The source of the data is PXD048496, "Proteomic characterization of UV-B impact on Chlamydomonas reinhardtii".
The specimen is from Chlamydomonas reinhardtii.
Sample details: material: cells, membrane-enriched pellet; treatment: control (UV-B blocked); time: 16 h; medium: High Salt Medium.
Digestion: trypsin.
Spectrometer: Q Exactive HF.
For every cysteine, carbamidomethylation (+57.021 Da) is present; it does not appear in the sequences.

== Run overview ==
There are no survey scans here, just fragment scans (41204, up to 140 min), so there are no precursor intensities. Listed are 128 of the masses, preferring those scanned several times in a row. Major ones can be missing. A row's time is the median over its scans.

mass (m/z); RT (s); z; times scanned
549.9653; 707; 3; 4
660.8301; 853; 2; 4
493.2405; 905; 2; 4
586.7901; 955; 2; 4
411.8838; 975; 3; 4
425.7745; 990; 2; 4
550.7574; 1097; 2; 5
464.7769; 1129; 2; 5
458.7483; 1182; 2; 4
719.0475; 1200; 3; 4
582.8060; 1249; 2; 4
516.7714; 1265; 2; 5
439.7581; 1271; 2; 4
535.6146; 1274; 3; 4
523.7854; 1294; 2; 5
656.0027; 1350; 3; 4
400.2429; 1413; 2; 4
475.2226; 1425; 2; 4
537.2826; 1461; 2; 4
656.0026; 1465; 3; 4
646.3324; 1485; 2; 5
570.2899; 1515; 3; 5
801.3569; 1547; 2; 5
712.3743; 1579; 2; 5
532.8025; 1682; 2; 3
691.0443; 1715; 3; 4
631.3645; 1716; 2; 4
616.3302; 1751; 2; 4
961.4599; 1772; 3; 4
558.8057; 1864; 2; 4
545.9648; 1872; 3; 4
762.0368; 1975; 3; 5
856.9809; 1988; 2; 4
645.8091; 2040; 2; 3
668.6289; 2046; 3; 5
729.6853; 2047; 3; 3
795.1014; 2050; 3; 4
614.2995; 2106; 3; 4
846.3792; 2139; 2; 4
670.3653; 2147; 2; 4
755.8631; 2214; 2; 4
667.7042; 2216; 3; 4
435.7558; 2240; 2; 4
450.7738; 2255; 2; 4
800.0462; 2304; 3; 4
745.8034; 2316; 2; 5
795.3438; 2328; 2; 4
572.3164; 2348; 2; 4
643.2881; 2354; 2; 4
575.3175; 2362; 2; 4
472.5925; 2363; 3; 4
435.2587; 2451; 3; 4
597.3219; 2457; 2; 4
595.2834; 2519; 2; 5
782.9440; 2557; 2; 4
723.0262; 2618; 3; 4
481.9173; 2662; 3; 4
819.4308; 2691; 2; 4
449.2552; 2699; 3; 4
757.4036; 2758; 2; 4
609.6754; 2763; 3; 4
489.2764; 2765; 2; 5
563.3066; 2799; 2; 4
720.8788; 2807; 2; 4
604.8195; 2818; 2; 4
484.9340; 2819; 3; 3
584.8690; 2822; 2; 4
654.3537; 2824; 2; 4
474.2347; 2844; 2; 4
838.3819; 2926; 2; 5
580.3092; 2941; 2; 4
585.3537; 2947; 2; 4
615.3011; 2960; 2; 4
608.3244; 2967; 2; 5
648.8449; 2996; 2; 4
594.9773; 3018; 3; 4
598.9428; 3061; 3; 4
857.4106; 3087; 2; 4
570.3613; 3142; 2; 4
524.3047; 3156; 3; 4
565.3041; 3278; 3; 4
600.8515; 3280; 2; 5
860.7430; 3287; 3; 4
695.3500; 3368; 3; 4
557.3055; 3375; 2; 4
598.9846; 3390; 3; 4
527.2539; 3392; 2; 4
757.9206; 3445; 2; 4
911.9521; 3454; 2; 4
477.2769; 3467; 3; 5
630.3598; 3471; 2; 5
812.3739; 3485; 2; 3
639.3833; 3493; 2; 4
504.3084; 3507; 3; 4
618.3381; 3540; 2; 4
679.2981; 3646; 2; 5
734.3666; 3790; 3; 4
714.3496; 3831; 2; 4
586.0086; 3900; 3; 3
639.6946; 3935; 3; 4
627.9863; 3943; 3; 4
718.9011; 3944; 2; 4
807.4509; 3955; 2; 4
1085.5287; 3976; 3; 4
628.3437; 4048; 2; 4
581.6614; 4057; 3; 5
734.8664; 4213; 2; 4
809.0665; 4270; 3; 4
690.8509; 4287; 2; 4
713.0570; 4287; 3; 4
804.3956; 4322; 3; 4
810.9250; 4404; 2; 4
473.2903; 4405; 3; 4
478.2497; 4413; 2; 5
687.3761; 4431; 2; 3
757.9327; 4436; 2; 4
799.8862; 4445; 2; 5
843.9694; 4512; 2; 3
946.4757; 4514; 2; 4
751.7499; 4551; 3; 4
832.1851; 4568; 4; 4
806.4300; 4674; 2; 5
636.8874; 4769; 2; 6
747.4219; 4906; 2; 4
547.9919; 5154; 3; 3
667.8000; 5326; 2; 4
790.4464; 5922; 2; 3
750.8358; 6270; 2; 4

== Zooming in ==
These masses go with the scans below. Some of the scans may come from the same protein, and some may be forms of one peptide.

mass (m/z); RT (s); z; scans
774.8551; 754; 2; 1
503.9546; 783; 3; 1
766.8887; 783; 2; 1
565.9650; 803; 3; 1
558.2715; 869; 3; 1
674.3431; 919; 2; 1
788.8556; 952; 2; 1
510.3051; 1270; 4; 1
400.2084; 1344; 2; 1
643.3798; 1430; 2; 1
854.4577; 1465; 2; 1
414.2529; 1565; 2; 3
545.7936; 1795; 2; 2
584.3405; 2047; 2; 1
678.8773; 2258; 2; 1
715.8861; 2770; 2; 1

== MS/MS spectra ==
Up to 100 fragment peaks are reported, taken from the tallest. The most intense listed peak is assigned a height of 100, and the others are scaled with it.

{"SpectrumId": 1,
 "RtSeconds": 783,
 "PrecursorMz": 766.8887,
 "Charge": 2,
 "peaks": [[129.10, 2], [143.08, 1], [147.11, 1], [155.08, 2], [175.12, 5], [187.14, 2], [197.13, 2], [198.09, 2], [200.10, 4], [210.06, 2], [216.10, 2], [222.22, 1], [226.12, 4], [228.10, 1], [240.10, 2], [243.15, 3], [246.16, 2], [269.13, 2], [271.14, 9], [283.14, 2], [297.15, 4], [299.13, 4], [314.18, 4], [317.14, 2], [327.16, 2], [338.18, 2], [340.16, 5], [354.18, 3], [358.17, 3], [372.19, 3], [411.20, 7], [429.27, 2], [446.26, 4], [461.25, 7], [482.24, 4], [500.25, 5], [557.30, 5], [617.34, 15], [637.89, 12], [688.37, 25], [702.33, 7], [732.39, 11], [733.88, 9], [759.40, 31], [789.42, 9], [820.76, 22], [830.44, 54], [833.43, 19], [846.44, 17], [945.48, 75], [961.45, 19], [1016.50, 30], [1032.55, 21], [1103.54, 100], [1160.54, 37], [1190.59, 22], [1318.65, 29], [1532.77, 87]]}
Labelled peaks:
143.08,int AA
175.12,y1
187.14,a2
197.13,b2-H2O
198.09,int SQ-H2O
200.10,int QA
216.10,int SQ
246.16,y2
271.14,int AAAG
317.14,int TGSA
372.19,int GVSQ
461.25,y4
500.25,y11-NH3(2+)
617.34,y6
688.37,y7
759.40,y8
830.44,y9
945.48,y10
1016.50,y11
1103.54,y12
1318.65,y15
1532.77,prec
Best hit: LTGSASADAAAGVSQAR
Probability: 98%
Protein: Uncharacterized protein (CHLRE_03g163700v5, A0A2K3DWL3)

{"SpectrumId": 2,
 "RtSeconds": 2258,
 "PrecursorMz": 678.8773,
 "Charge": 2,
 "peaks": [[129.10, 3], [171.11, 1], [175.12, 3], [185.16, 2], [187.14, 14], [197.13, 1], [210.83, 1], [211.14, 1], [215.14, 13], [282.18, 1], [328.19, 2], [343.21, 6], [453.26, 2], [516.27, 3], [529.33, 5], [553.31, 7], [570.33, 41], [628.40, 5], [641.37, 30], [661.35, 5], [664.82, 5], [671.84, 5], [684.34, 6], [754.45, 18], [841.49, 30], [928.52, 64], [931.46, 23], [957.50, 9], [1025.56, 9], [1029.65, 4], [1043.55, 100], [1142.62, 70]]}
Labelled peaks:
171.11,int LG
175.12,y1
187.14,a2
197.13,b2-H2O
211.14,int PL
215.14,b2
282.18,int LAP
328.19,int LVD
516.27,b5
553.31,y5-NH3
570.33,y5
641.37,y6
754.45,y7
841.49,y8
928.52,y9
1025.56,y10-H2O
1043.55,y10
1142.62,y11
Best hit: TLVDSSLAPLGQR
Probability: 99%
Protein: Phosphoenolpyruvate carboxylase 1 (Ppc1, P81831)

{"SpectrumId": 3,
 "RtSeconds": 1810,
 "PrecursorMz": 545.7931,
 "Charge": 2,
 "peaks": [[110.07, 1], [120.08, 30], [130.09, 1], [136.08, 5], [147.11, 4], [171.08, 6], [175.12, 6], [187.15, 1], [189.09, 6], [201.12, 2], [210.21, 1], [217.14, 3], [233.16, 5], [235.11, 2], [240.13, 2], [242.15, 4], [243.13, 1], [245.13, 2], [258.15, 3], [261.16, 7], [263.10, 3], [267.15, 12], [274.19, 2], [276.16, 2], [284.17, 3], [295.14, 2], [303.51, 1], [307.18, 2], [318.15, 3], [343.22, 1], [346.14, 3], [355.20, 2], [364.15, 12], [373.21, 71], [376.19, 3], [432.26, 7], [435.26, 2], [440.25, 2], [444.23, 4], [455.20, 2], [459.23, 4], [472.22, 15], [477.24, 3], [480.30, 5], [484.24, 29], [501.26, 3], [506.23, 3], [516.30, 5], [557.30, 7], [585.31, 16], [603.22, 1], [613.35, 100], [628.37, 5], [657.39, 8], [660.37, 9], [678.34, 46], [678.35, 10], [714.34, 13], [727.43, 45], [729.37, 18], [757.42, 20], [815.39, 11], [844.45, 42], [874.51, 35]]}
Labelled peaks:
120.08,imm. F
130.09,y1-NH3
147.11,y1
189.09,a2
258.15,y2-H2O
276.16,y2
346.14,b3-H2O
355.20,y3-H2O
364.15,b3
373.21,y3
376.19,int DFL
459.23,b4-H2O
477.24,b4
484.24,y4-NH3
501.26,y4
727.43,y6
874.51,y7
Best hit: TDFLIQPEK
Probability: 99%
Protein: Uncharacterized protein (CHLRE_03g172950v5, A0A2K3DX78)

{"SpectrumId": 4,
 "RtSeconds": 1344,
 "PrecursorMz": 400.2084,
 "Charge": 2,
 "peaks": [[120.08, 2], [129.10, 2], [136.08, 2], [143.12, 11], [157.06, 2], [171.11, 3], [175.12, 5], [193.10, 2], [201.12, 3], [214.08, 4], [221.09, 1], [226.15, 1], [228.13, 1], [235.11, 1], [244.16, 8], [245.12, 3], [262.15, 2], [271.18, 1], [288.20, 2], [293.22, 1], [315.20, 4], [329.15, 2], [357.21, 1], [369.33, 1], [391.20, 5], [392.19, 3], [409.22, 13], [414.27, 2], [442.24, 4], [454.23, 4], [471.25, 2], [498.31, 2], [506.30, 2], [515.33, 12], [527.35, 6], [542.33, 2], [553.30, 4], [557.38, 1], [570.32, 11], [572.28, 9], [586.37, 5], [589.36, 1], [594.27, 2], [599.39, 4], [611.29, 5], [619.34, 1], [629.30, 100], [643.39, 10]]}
Labelled peaks:
120.08,imm. F
136.08,imm. Y
143.12,a2
171.11,b2
175.12,y1
193.10,int GY-CO
221.09,int GY
228.13,b3
235.11,int FS
245.12,y2-NH3
262.15,y2
392.19,y3-NH3
409.22,y3
572.28,y4
611.29,y5-H2O
629.30,y5
Best hit: GLGYFSR
Probability: 99%
Protein: ATP synthase subunit a, chloroplastic (atpI, O63075)

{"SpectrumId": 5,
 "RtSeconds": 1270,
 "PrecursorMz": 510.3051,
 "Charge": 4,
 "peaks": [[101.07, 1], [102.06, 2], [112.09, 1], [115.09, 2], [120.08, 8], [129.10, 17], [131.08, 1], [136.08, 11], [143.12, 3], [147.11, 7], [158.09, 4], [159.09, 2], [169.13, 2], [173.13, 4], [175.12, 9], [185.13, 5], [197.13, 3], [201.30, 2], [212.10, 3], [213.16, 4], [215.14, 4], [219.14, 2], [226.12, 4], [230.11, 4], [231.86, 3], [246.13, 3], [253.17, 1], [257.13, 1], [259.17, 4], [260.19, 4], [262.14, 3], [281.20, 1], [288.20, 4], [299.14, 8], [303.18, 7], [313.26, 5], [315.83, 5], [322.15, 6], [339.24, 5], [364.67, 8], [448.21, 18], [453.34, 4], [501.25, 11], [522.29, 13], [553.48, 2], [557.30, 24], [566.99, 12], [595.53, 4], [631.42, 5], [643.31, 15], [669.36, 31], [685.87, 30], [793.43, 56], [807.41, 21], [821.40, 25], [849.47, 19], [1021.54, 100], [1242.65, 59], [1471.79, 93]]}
Labelled peaks:
102.06,imm. E
112.09,imm. R-NH3
158.09,y1-NH3
175.12,y1
303.18,y3
313.26,a3
557.30,y10(2+)
685.87,y12(2+)
849.47,y15(2+)
1242.65,y11
1471.79,y13
Best hit: KVLLITKEERPDVTLAGR
Probability: 90%
Protein: Large ribosomal subunit protein uL4c (CHLRE_11g479500v5, Q84U22)

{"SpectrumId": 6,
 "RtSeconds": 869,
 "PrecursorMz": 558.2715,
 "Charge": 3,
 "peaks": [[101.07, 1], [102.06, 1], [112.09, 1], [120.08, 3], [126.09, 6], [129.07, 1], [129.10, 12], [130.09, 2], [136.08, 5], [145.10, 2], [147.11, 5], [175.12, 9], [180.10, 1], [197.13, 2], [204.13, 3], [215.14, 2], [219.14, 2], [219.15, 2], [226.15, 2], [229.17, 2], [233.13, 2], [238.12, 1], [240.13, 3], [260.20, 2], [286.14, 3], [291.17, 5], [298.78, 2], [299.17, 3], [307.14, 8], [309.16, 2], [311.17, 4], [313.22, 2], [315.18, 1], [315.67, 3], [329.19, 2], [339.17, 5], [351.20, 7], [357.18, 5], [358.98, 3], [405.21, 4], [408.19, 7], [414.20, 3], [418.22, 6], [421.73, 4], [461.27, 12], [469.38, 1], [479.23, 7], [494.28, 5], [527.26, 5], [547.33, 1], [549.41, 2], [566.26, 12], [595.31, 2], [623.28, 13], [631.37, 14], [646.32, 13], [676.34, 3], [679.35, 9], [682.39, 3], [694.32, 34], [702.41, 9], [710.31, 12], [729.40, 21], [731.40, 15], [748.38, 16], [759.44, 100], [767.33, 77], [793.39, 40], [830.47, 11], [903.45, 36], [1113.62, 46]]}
Labelled peaks:
102.06,imm. E
120.08,imm. F
129.10,y1-H2O
130.09,y1-NH3
147.11,y1
307.14,y2
408.19,y3
479.23,y4
566.26,y5
623.28,y6
694.32,b6
710.31,y7
729.40,b7-CH4SO
767.33,y8
793.39,b7
Best hit: AAEKFM[Oxidation]VIGSGSATCK
Probability: 99%
Protein: Uncharacterized protein (CHLRE_07g315150v5, A8I686)

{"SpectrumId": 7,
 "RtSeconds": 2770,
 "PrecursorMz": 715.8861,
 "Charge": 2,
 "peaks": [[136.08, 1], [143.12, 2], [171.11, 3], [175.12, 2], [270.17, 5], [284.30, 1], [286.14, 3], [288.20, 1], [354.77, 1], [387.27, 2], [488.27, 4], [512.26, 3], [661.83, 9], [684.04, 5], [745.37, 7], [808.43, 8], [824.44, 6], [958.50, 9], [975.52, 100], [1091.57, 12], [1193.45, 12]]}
Labelled peaks:
136.08,imm. Y
143.12,a2
171.11,b2
175.12,y1
286.14,int VAD
288.20,y2
387.27,y3
488.27,y9(2+)
958.50,y9-NH3
975.52,y9
Best hit: AVVADPAYAADVLR
Probability: 90%
Protein: Uncharacterized protein (CHLRE_08g378750v5, A0A2K3DHV6)

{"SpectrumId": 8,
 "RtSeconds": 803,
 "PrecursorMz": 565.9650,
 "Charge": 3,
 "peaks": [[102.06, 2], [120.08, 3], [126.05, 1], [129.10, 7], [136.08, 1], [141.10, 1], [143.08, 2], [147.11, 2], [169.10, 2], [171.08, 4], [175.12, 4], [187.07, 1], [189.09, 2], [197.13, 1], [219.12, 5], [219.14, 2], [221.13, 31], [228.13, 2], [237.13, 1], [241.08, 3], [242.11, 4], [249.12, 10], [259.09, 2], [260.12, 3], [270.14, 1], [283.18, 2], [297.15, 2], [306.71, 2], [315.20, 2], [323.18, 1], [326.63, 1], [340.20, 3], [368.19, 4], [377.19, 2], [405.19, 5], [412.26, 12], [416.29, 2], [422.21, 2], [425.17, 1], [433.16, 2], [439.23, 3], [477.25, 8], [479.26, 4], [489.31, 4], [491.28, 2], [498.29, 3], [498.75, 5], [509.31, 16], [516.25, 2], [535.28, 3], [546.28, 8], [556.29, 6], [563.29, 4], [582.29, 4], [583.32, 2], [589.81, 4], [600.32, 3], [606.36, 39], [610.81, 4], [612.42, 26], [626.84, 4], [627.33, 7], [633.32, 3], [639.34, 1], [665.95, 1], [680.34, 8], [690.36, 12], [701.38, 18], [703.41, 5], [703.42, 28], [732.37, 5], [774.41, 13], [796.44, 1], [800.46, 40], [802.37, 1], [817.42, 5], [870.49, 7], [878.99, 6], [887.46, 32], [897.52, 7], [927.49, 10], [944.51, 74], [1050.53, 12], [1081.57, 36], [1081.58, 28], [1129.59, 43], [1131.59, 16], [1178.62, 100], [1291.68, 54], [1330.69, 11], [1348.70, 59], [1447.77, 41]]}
Labelled peaks:
102.06,imm. E
120.08,imm. F
129.10,y1-H2O
143.08,int GP[Oxidation]-CO
147.11,y1
171.08,int GP[Oxidation]
221.13,a2
228.13,int QV
249.12,b2
270.14,int VGP[Oxidation]
405.19,int GP[Oxidation]PH
589.81,y10(2+)
774.41,y6
927.49,y8-NH3
944.51,y8
1050.53,b10
1081.57,y9
1131.59,b11-H2O
1178.62,y10
1291.68,y11
1330.69,y12-H2O
1348.70,y12
1447.77,y13
Best hit: TFVGP[Oxidation]PHGIQVERDK
Probability: 90%
Protein: Ribulose bisphosphate carboxylase large chain (rbcL, P00877)

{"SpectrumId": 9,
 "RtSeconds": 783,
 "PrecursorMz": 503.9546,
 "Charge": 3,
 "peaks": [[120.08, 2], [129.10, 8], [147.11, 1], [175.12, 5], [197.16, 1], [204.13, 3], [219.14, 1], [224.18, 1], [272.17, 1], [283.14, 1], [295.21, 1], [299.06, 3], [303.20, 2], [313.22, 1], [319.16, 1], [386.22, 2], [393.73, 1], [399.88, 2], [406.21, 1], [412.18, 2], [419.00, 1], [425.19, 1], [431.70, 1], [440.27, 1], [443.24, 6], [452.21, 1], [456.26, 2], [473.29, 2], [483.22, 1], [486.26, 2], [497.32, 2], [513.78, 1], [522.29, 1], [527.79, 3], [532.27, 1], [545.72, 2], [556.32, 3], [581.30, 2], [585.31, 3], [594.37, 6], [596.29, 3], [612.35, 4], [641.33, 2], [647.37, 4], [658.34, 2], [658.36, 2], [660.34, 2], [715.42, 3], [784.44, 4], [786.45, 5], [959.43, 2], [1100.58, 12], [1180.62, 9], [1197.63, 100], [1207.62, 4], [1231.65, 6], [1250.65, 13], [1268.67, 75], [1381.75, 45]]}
Labelled peaks:
175.12,y1
224.18,b2-H2O
283.14,int PGQ
295.21,b3-H2O
313.22,b3
393.73,y7(2+)
399.88,y11(3+)
412.18,int PGQE
473.29,y4
483.22,int PGQEA
585.31,y5-NH3
715.42,y6
1100.58,y10
1180.62,y11-NH3
1197.63,y11
1250.65,y12-H2O
1268.67,y12
1381.75,y13
Best hit: KLAPGQEALEAARR
Probability: 99%
Protein: Dolichyl-diphosphooligosaccharide--protein glycosyltransferase subunit 1 (CHLRE_12g523300v5, A0A2K3D477)

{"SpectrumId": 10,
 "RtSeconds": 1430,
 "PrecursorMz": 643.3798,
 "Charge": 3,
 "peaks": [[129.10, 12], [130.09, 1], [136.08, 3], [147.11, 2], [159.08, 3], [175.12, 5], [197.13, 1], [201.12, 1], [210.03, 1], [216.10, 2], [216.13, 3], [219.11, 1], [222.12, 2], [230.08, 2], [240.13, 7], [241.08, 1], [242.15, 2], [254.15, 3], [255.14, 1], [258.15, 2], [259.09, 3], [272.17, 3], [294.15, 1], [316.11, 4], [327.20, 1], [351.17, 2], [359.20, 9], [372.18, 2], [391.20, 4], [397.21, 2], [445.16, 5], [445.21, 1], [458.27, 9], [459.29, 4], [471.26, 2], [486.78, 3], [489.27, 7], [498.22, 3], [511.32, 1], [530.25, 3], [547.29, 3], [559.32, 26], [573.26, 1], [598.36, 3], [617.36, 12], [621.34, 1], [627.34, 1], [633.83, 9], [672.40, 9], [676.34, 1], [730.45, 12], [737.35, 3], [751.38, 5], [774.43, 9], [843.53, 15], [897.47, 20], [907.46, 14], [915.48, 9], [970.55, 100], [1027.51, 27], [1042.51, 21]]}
Labelled peaks:
129.10,y1-H2O
130.09,y1-NH3
147.11,y1
201.12,b2
240.13,b3-H2O
258.15,b3
372.18,b4
598.36,b6
621.34,b11(2+)
970.55,b9
Best hit: VTGNLIVCIDRATRLVK
Probability: 30%
Not ruled out: anything else (confidence 70%)
Protein: Uncharacterized protein (CHLRE_03g172950v5, A0A2K3DX78), if the peptide is right

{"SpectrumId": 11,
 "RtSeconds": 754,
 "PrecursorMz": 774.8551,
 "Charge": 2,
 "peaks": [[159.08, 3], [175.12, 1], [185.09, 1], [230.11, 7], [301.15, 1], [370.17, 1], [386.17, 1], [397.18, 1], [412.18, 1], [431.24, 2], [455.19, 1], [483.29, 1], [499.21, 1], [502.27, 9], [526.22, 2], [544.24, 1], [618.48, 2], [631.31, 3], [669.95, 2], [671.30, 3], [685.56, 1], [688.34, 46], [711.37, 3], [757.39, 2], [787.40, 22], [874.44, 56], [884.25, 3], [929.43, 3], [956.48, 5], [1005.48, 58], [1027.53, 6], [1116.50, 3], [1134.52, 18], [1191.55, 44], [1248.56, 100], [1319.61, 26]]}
Labelled peaks:
159.08,b2
175.12,y1
230.11,b3
301.15,b4
386.17,int GEAQ
397.18,b6-H2O
431.24,y3
502.27,y4
526.22,b7-H2O
544.24,b7
631.31,y5
688.34,y6
787.40,y7
874.44,y8
1005.48,y9
1116.50,y10-H2O
1134.52,y10
1191.55,y11
1248.56,y12
1319.61,y13
Best hit: SAAAGGEMSVGEAQQR
Probability: 99%
Protein: Uncharacterized protein (CHLRE_03g172950v5, A0A2K3DX78)

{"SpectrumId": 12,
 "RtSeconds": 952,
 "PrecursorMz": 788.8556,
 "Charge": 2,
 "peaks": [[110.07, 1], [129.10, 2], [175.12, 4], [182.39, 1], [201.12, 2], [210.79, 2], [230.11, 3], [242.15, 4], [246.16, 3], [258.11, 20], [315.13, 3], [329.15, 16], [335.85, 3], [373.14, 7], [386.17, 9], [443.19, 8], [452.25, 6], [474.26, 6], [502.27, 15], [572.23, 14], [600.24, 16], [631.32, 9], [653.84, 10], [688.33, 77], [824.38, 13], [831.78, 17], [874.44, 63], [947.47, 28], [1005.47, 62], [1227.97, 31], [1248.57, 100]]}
Relative to scan 11, the neutral mass is about 28.00 Da heavier. The peaks in common include scan 11's y1, y4, y5, y6, y8, y9 and y12. Moved by the same mass: scan 11's b3 to 258.11, b4 to 329.15, b7 to 572.23.
Labelled peaks:
175.12,y1
230.11,a3
258.11,b3
315.13,int AGGE
329.15,b4
386.17,b5
443.19,b6
502.27,y4
572.23,b7
631.32,y5
688.33,y6
874.44,y8
1005.47,y9
1248.57,y12
Best hit: [Formyl]-SAAAGGEMSVGEAQQR
Probability: 90%
Protein: Uncharacterized protein (CHLRE_03g172950v5, A0A2K3DX78)

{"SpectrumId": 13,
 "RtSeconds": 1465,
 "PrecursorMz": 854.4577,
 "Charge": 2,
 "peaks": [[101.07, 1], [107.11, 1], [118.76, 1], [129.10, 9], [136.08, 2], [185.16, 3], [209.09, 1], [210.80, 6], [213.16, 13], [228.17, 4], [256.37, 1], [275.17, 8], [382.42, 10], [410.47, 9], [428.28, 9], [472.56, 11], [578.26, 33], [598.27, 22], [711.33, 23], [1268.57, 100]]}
Labelled peaks:
129.10,y1-H2O
136.08,imm. Y
185.16,a2
213.16,b2
275.17,y3
598.27,y5
1268.57,y12
Best hit: LVVKDSAVNAICYGAK
Probability: 90%
Protein: Uncharacterized protein (CHLRE_03g172950v5, A0A2K3DX78)

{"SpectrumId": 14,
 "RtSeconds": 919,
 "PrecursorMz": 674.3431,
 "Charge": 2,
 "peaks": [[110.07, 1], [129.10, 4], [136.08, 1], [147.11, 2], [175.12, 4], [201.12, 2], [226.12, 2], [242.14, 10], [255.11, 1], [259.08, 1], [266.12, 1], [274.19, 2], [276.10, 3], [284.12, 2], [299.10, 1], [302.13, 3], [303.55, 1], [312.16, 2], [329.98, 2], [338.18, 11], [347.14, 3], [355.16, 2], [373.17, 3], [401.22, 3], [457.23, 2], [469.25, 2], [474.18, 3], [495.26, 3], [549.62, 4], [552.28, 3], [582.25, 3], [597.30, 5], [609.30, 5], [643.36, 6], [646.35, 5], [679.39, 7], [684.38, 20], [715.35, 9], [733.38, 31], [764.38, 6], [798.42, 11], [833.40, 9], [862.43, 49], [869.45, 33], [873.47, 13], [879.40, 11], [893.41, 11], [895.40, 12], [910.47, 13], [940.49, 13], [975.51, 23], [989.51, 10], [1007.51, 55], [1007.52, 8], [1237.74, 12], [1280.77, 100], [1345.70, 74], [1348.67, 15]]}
Labelled peaks:
175.12,y1
274.19,y2
284.12,b3-H2O
302.13,b3
355.16,b4-H2O
373.17,b4
646.35,y6
733.38,y7
862.43,y8
975.51,y9
Best hit: ATEALESSGVEVR
Probability: 99%
Protein: NADH:ubiquinone reductase (non-electrogenic) (CHLRE_05g232200v5, A0A2K3DS00)

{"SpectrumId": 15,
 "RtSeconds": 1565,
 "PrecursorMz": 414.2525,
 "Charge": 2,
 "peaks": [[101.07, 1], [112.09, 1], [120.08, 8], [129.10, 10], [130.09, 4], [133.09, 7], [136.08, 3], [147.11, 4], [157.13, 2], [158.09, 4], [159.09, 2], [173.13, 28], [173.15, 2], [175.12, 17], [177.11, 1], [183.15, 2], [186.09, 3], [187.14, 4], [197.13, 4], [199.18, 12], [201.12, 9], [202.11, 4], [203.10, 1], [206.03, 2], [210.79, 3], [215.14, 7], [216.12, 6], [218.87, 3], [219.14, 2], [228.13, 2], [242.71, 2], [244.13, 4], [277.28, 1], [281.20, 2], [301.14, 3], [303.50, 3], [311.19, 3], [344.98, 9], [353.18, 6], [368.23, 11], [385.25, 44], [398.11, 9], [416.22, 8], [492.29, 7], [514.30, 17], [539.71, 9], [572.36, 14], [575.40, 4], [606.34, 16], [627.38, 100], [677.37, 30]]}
Labelled peaks:
112.09,imm. R-NH3
158.09,y1-NH3
173.13,a2
175.12,y1
201.12,b2
368.23,y3-NH3
385.25,y3
514.30,y4
627.38,y5
Best hit: SLLEPIR
Probability: 90%
Protein: NADH:ubiquinone reductase (non-electrogenic) (CHLRE_05g232200v5, A0A2K3DS00)

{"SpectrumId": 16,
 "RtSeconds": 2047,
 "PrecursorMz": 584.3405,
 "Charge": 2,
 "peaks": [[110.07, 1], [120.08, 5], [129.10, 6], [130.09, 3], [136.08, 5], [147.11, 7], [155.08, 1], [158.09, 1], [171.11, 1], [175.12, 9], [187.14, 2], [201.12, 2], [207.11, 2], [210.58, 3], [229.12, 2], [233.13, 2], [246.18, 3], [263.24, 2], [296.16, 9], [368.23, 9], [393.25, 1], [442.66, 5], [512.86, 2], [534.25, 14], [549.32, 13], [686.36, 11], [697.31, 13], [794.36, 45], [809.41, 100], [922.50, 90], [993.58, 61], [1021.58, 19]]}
Labelled peaks:
129.10,y1-H2O
130.09,y1-NH3
147.11,y1
201.12,int VE-CO
207.11,b2-H2O
229.12,int VE
246.18,y2
296.16,b3
809.41,b7
922.50,b8
1021.58,b9
Best hit: [Gln->pyro-Glu]-QLAERVELVK
Probability: 90%
Protein: Dolichyl-diphosphooligosaccharide--protein glycosyltransferase subunit 1 (CHLRE_12g523300v5, A0A2K3D477)

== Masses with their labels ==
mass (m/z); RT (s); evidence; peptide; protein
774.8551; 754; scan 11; SAAAGGEMSVGEAQQR; Uncharacterized protein (A0A2K3DX78)
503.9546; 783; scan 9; KLAPGQEALEAARR; Dolichyl-diphosphooligosaccharide--protein glycosyltransferase subunit 1 (A0A2K3D477)
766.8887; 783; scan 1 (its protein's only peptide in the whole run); LTGSASADAAAGVSQAR; Uncharacterized protein (A0A2K3DWL3) (rests on one peptide)
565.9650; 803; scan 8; TFVGP[Oxidation]PHGIQVERDK; rbcL
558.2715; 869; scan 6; AAEKFM[Oxidation]VIGSGSATCK; Uncharacterized protein (A8I686)
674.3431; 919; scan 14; ATEALESSGVEVR; NADH:ubiquinone reductase (non-electrogenic) (A0A2K3DS00)
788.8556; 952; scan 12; [Formyl]-SAAAGGEMSVGEAQQR; Uncharacterized protein (A0A2K3DX78)
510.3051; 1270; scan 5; KVLLITKEERPDVTLAGR; Large ribosomal subunit protein uL4c (Q84U22)
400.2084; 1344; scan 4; GLGYFSR; atpI
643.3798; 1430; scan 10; VTGNLIVCIDRATRLVK (only a guess); Uncharacterized protein (A0A2K3DX78), if the peptide is right
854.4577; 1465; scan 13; LVVKDSAVNAICYGAK; Uncharacterized protein (A0A2K3DX78)
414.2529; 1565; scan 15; SLLEPIR; NADH:ubiquinone reductase (non-electrogenic) (A0A2K3DS00)
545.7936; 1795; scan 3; TDFLIQPEK; Uncharacterized protein (A0A2K3DX78)
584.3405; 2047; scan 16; [Gln->pyro-Glu]-QLAERVELVK; Dolichyl-diphosphooligosaccharide--protein glycosyltransferase subunit 1 (A0A2K3D477)
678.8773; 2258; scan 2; TLVDSSLAPLGQR; Ppc1
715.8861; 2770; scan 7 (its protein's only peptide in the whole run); AVVADPAYAADVLR; Uncharacterized protein (A0A2K3DHV6) (rests on one peptide)

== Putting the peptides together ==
- Scans 3, 11, 12 and 13: 3 peptides of Uncharacterized protein (CHLRE_03g172950v5, A0A2K3DX78). These scans cover residues 18-42 and 302-317 of its 525 residues. Scan 10 may belong here too.
- Scans 9 and 16: 2 peptides of Dolichyl-diphosphooligosaccharide--protein glycosyltransferase subunit 1 (CHLRE_12g523300v5, A0A2K3D477). These scans cover residues 555-564 and 575-588 of its 601 residues.
- Scans 14 and 15: 2 peptides of NADH:ubiquinone reductase (non-electrogenic) (CHLRE_05g232200v5, A0A2K3DS00). These scans cover residues 203-209 and 372-384 of its 717 residues.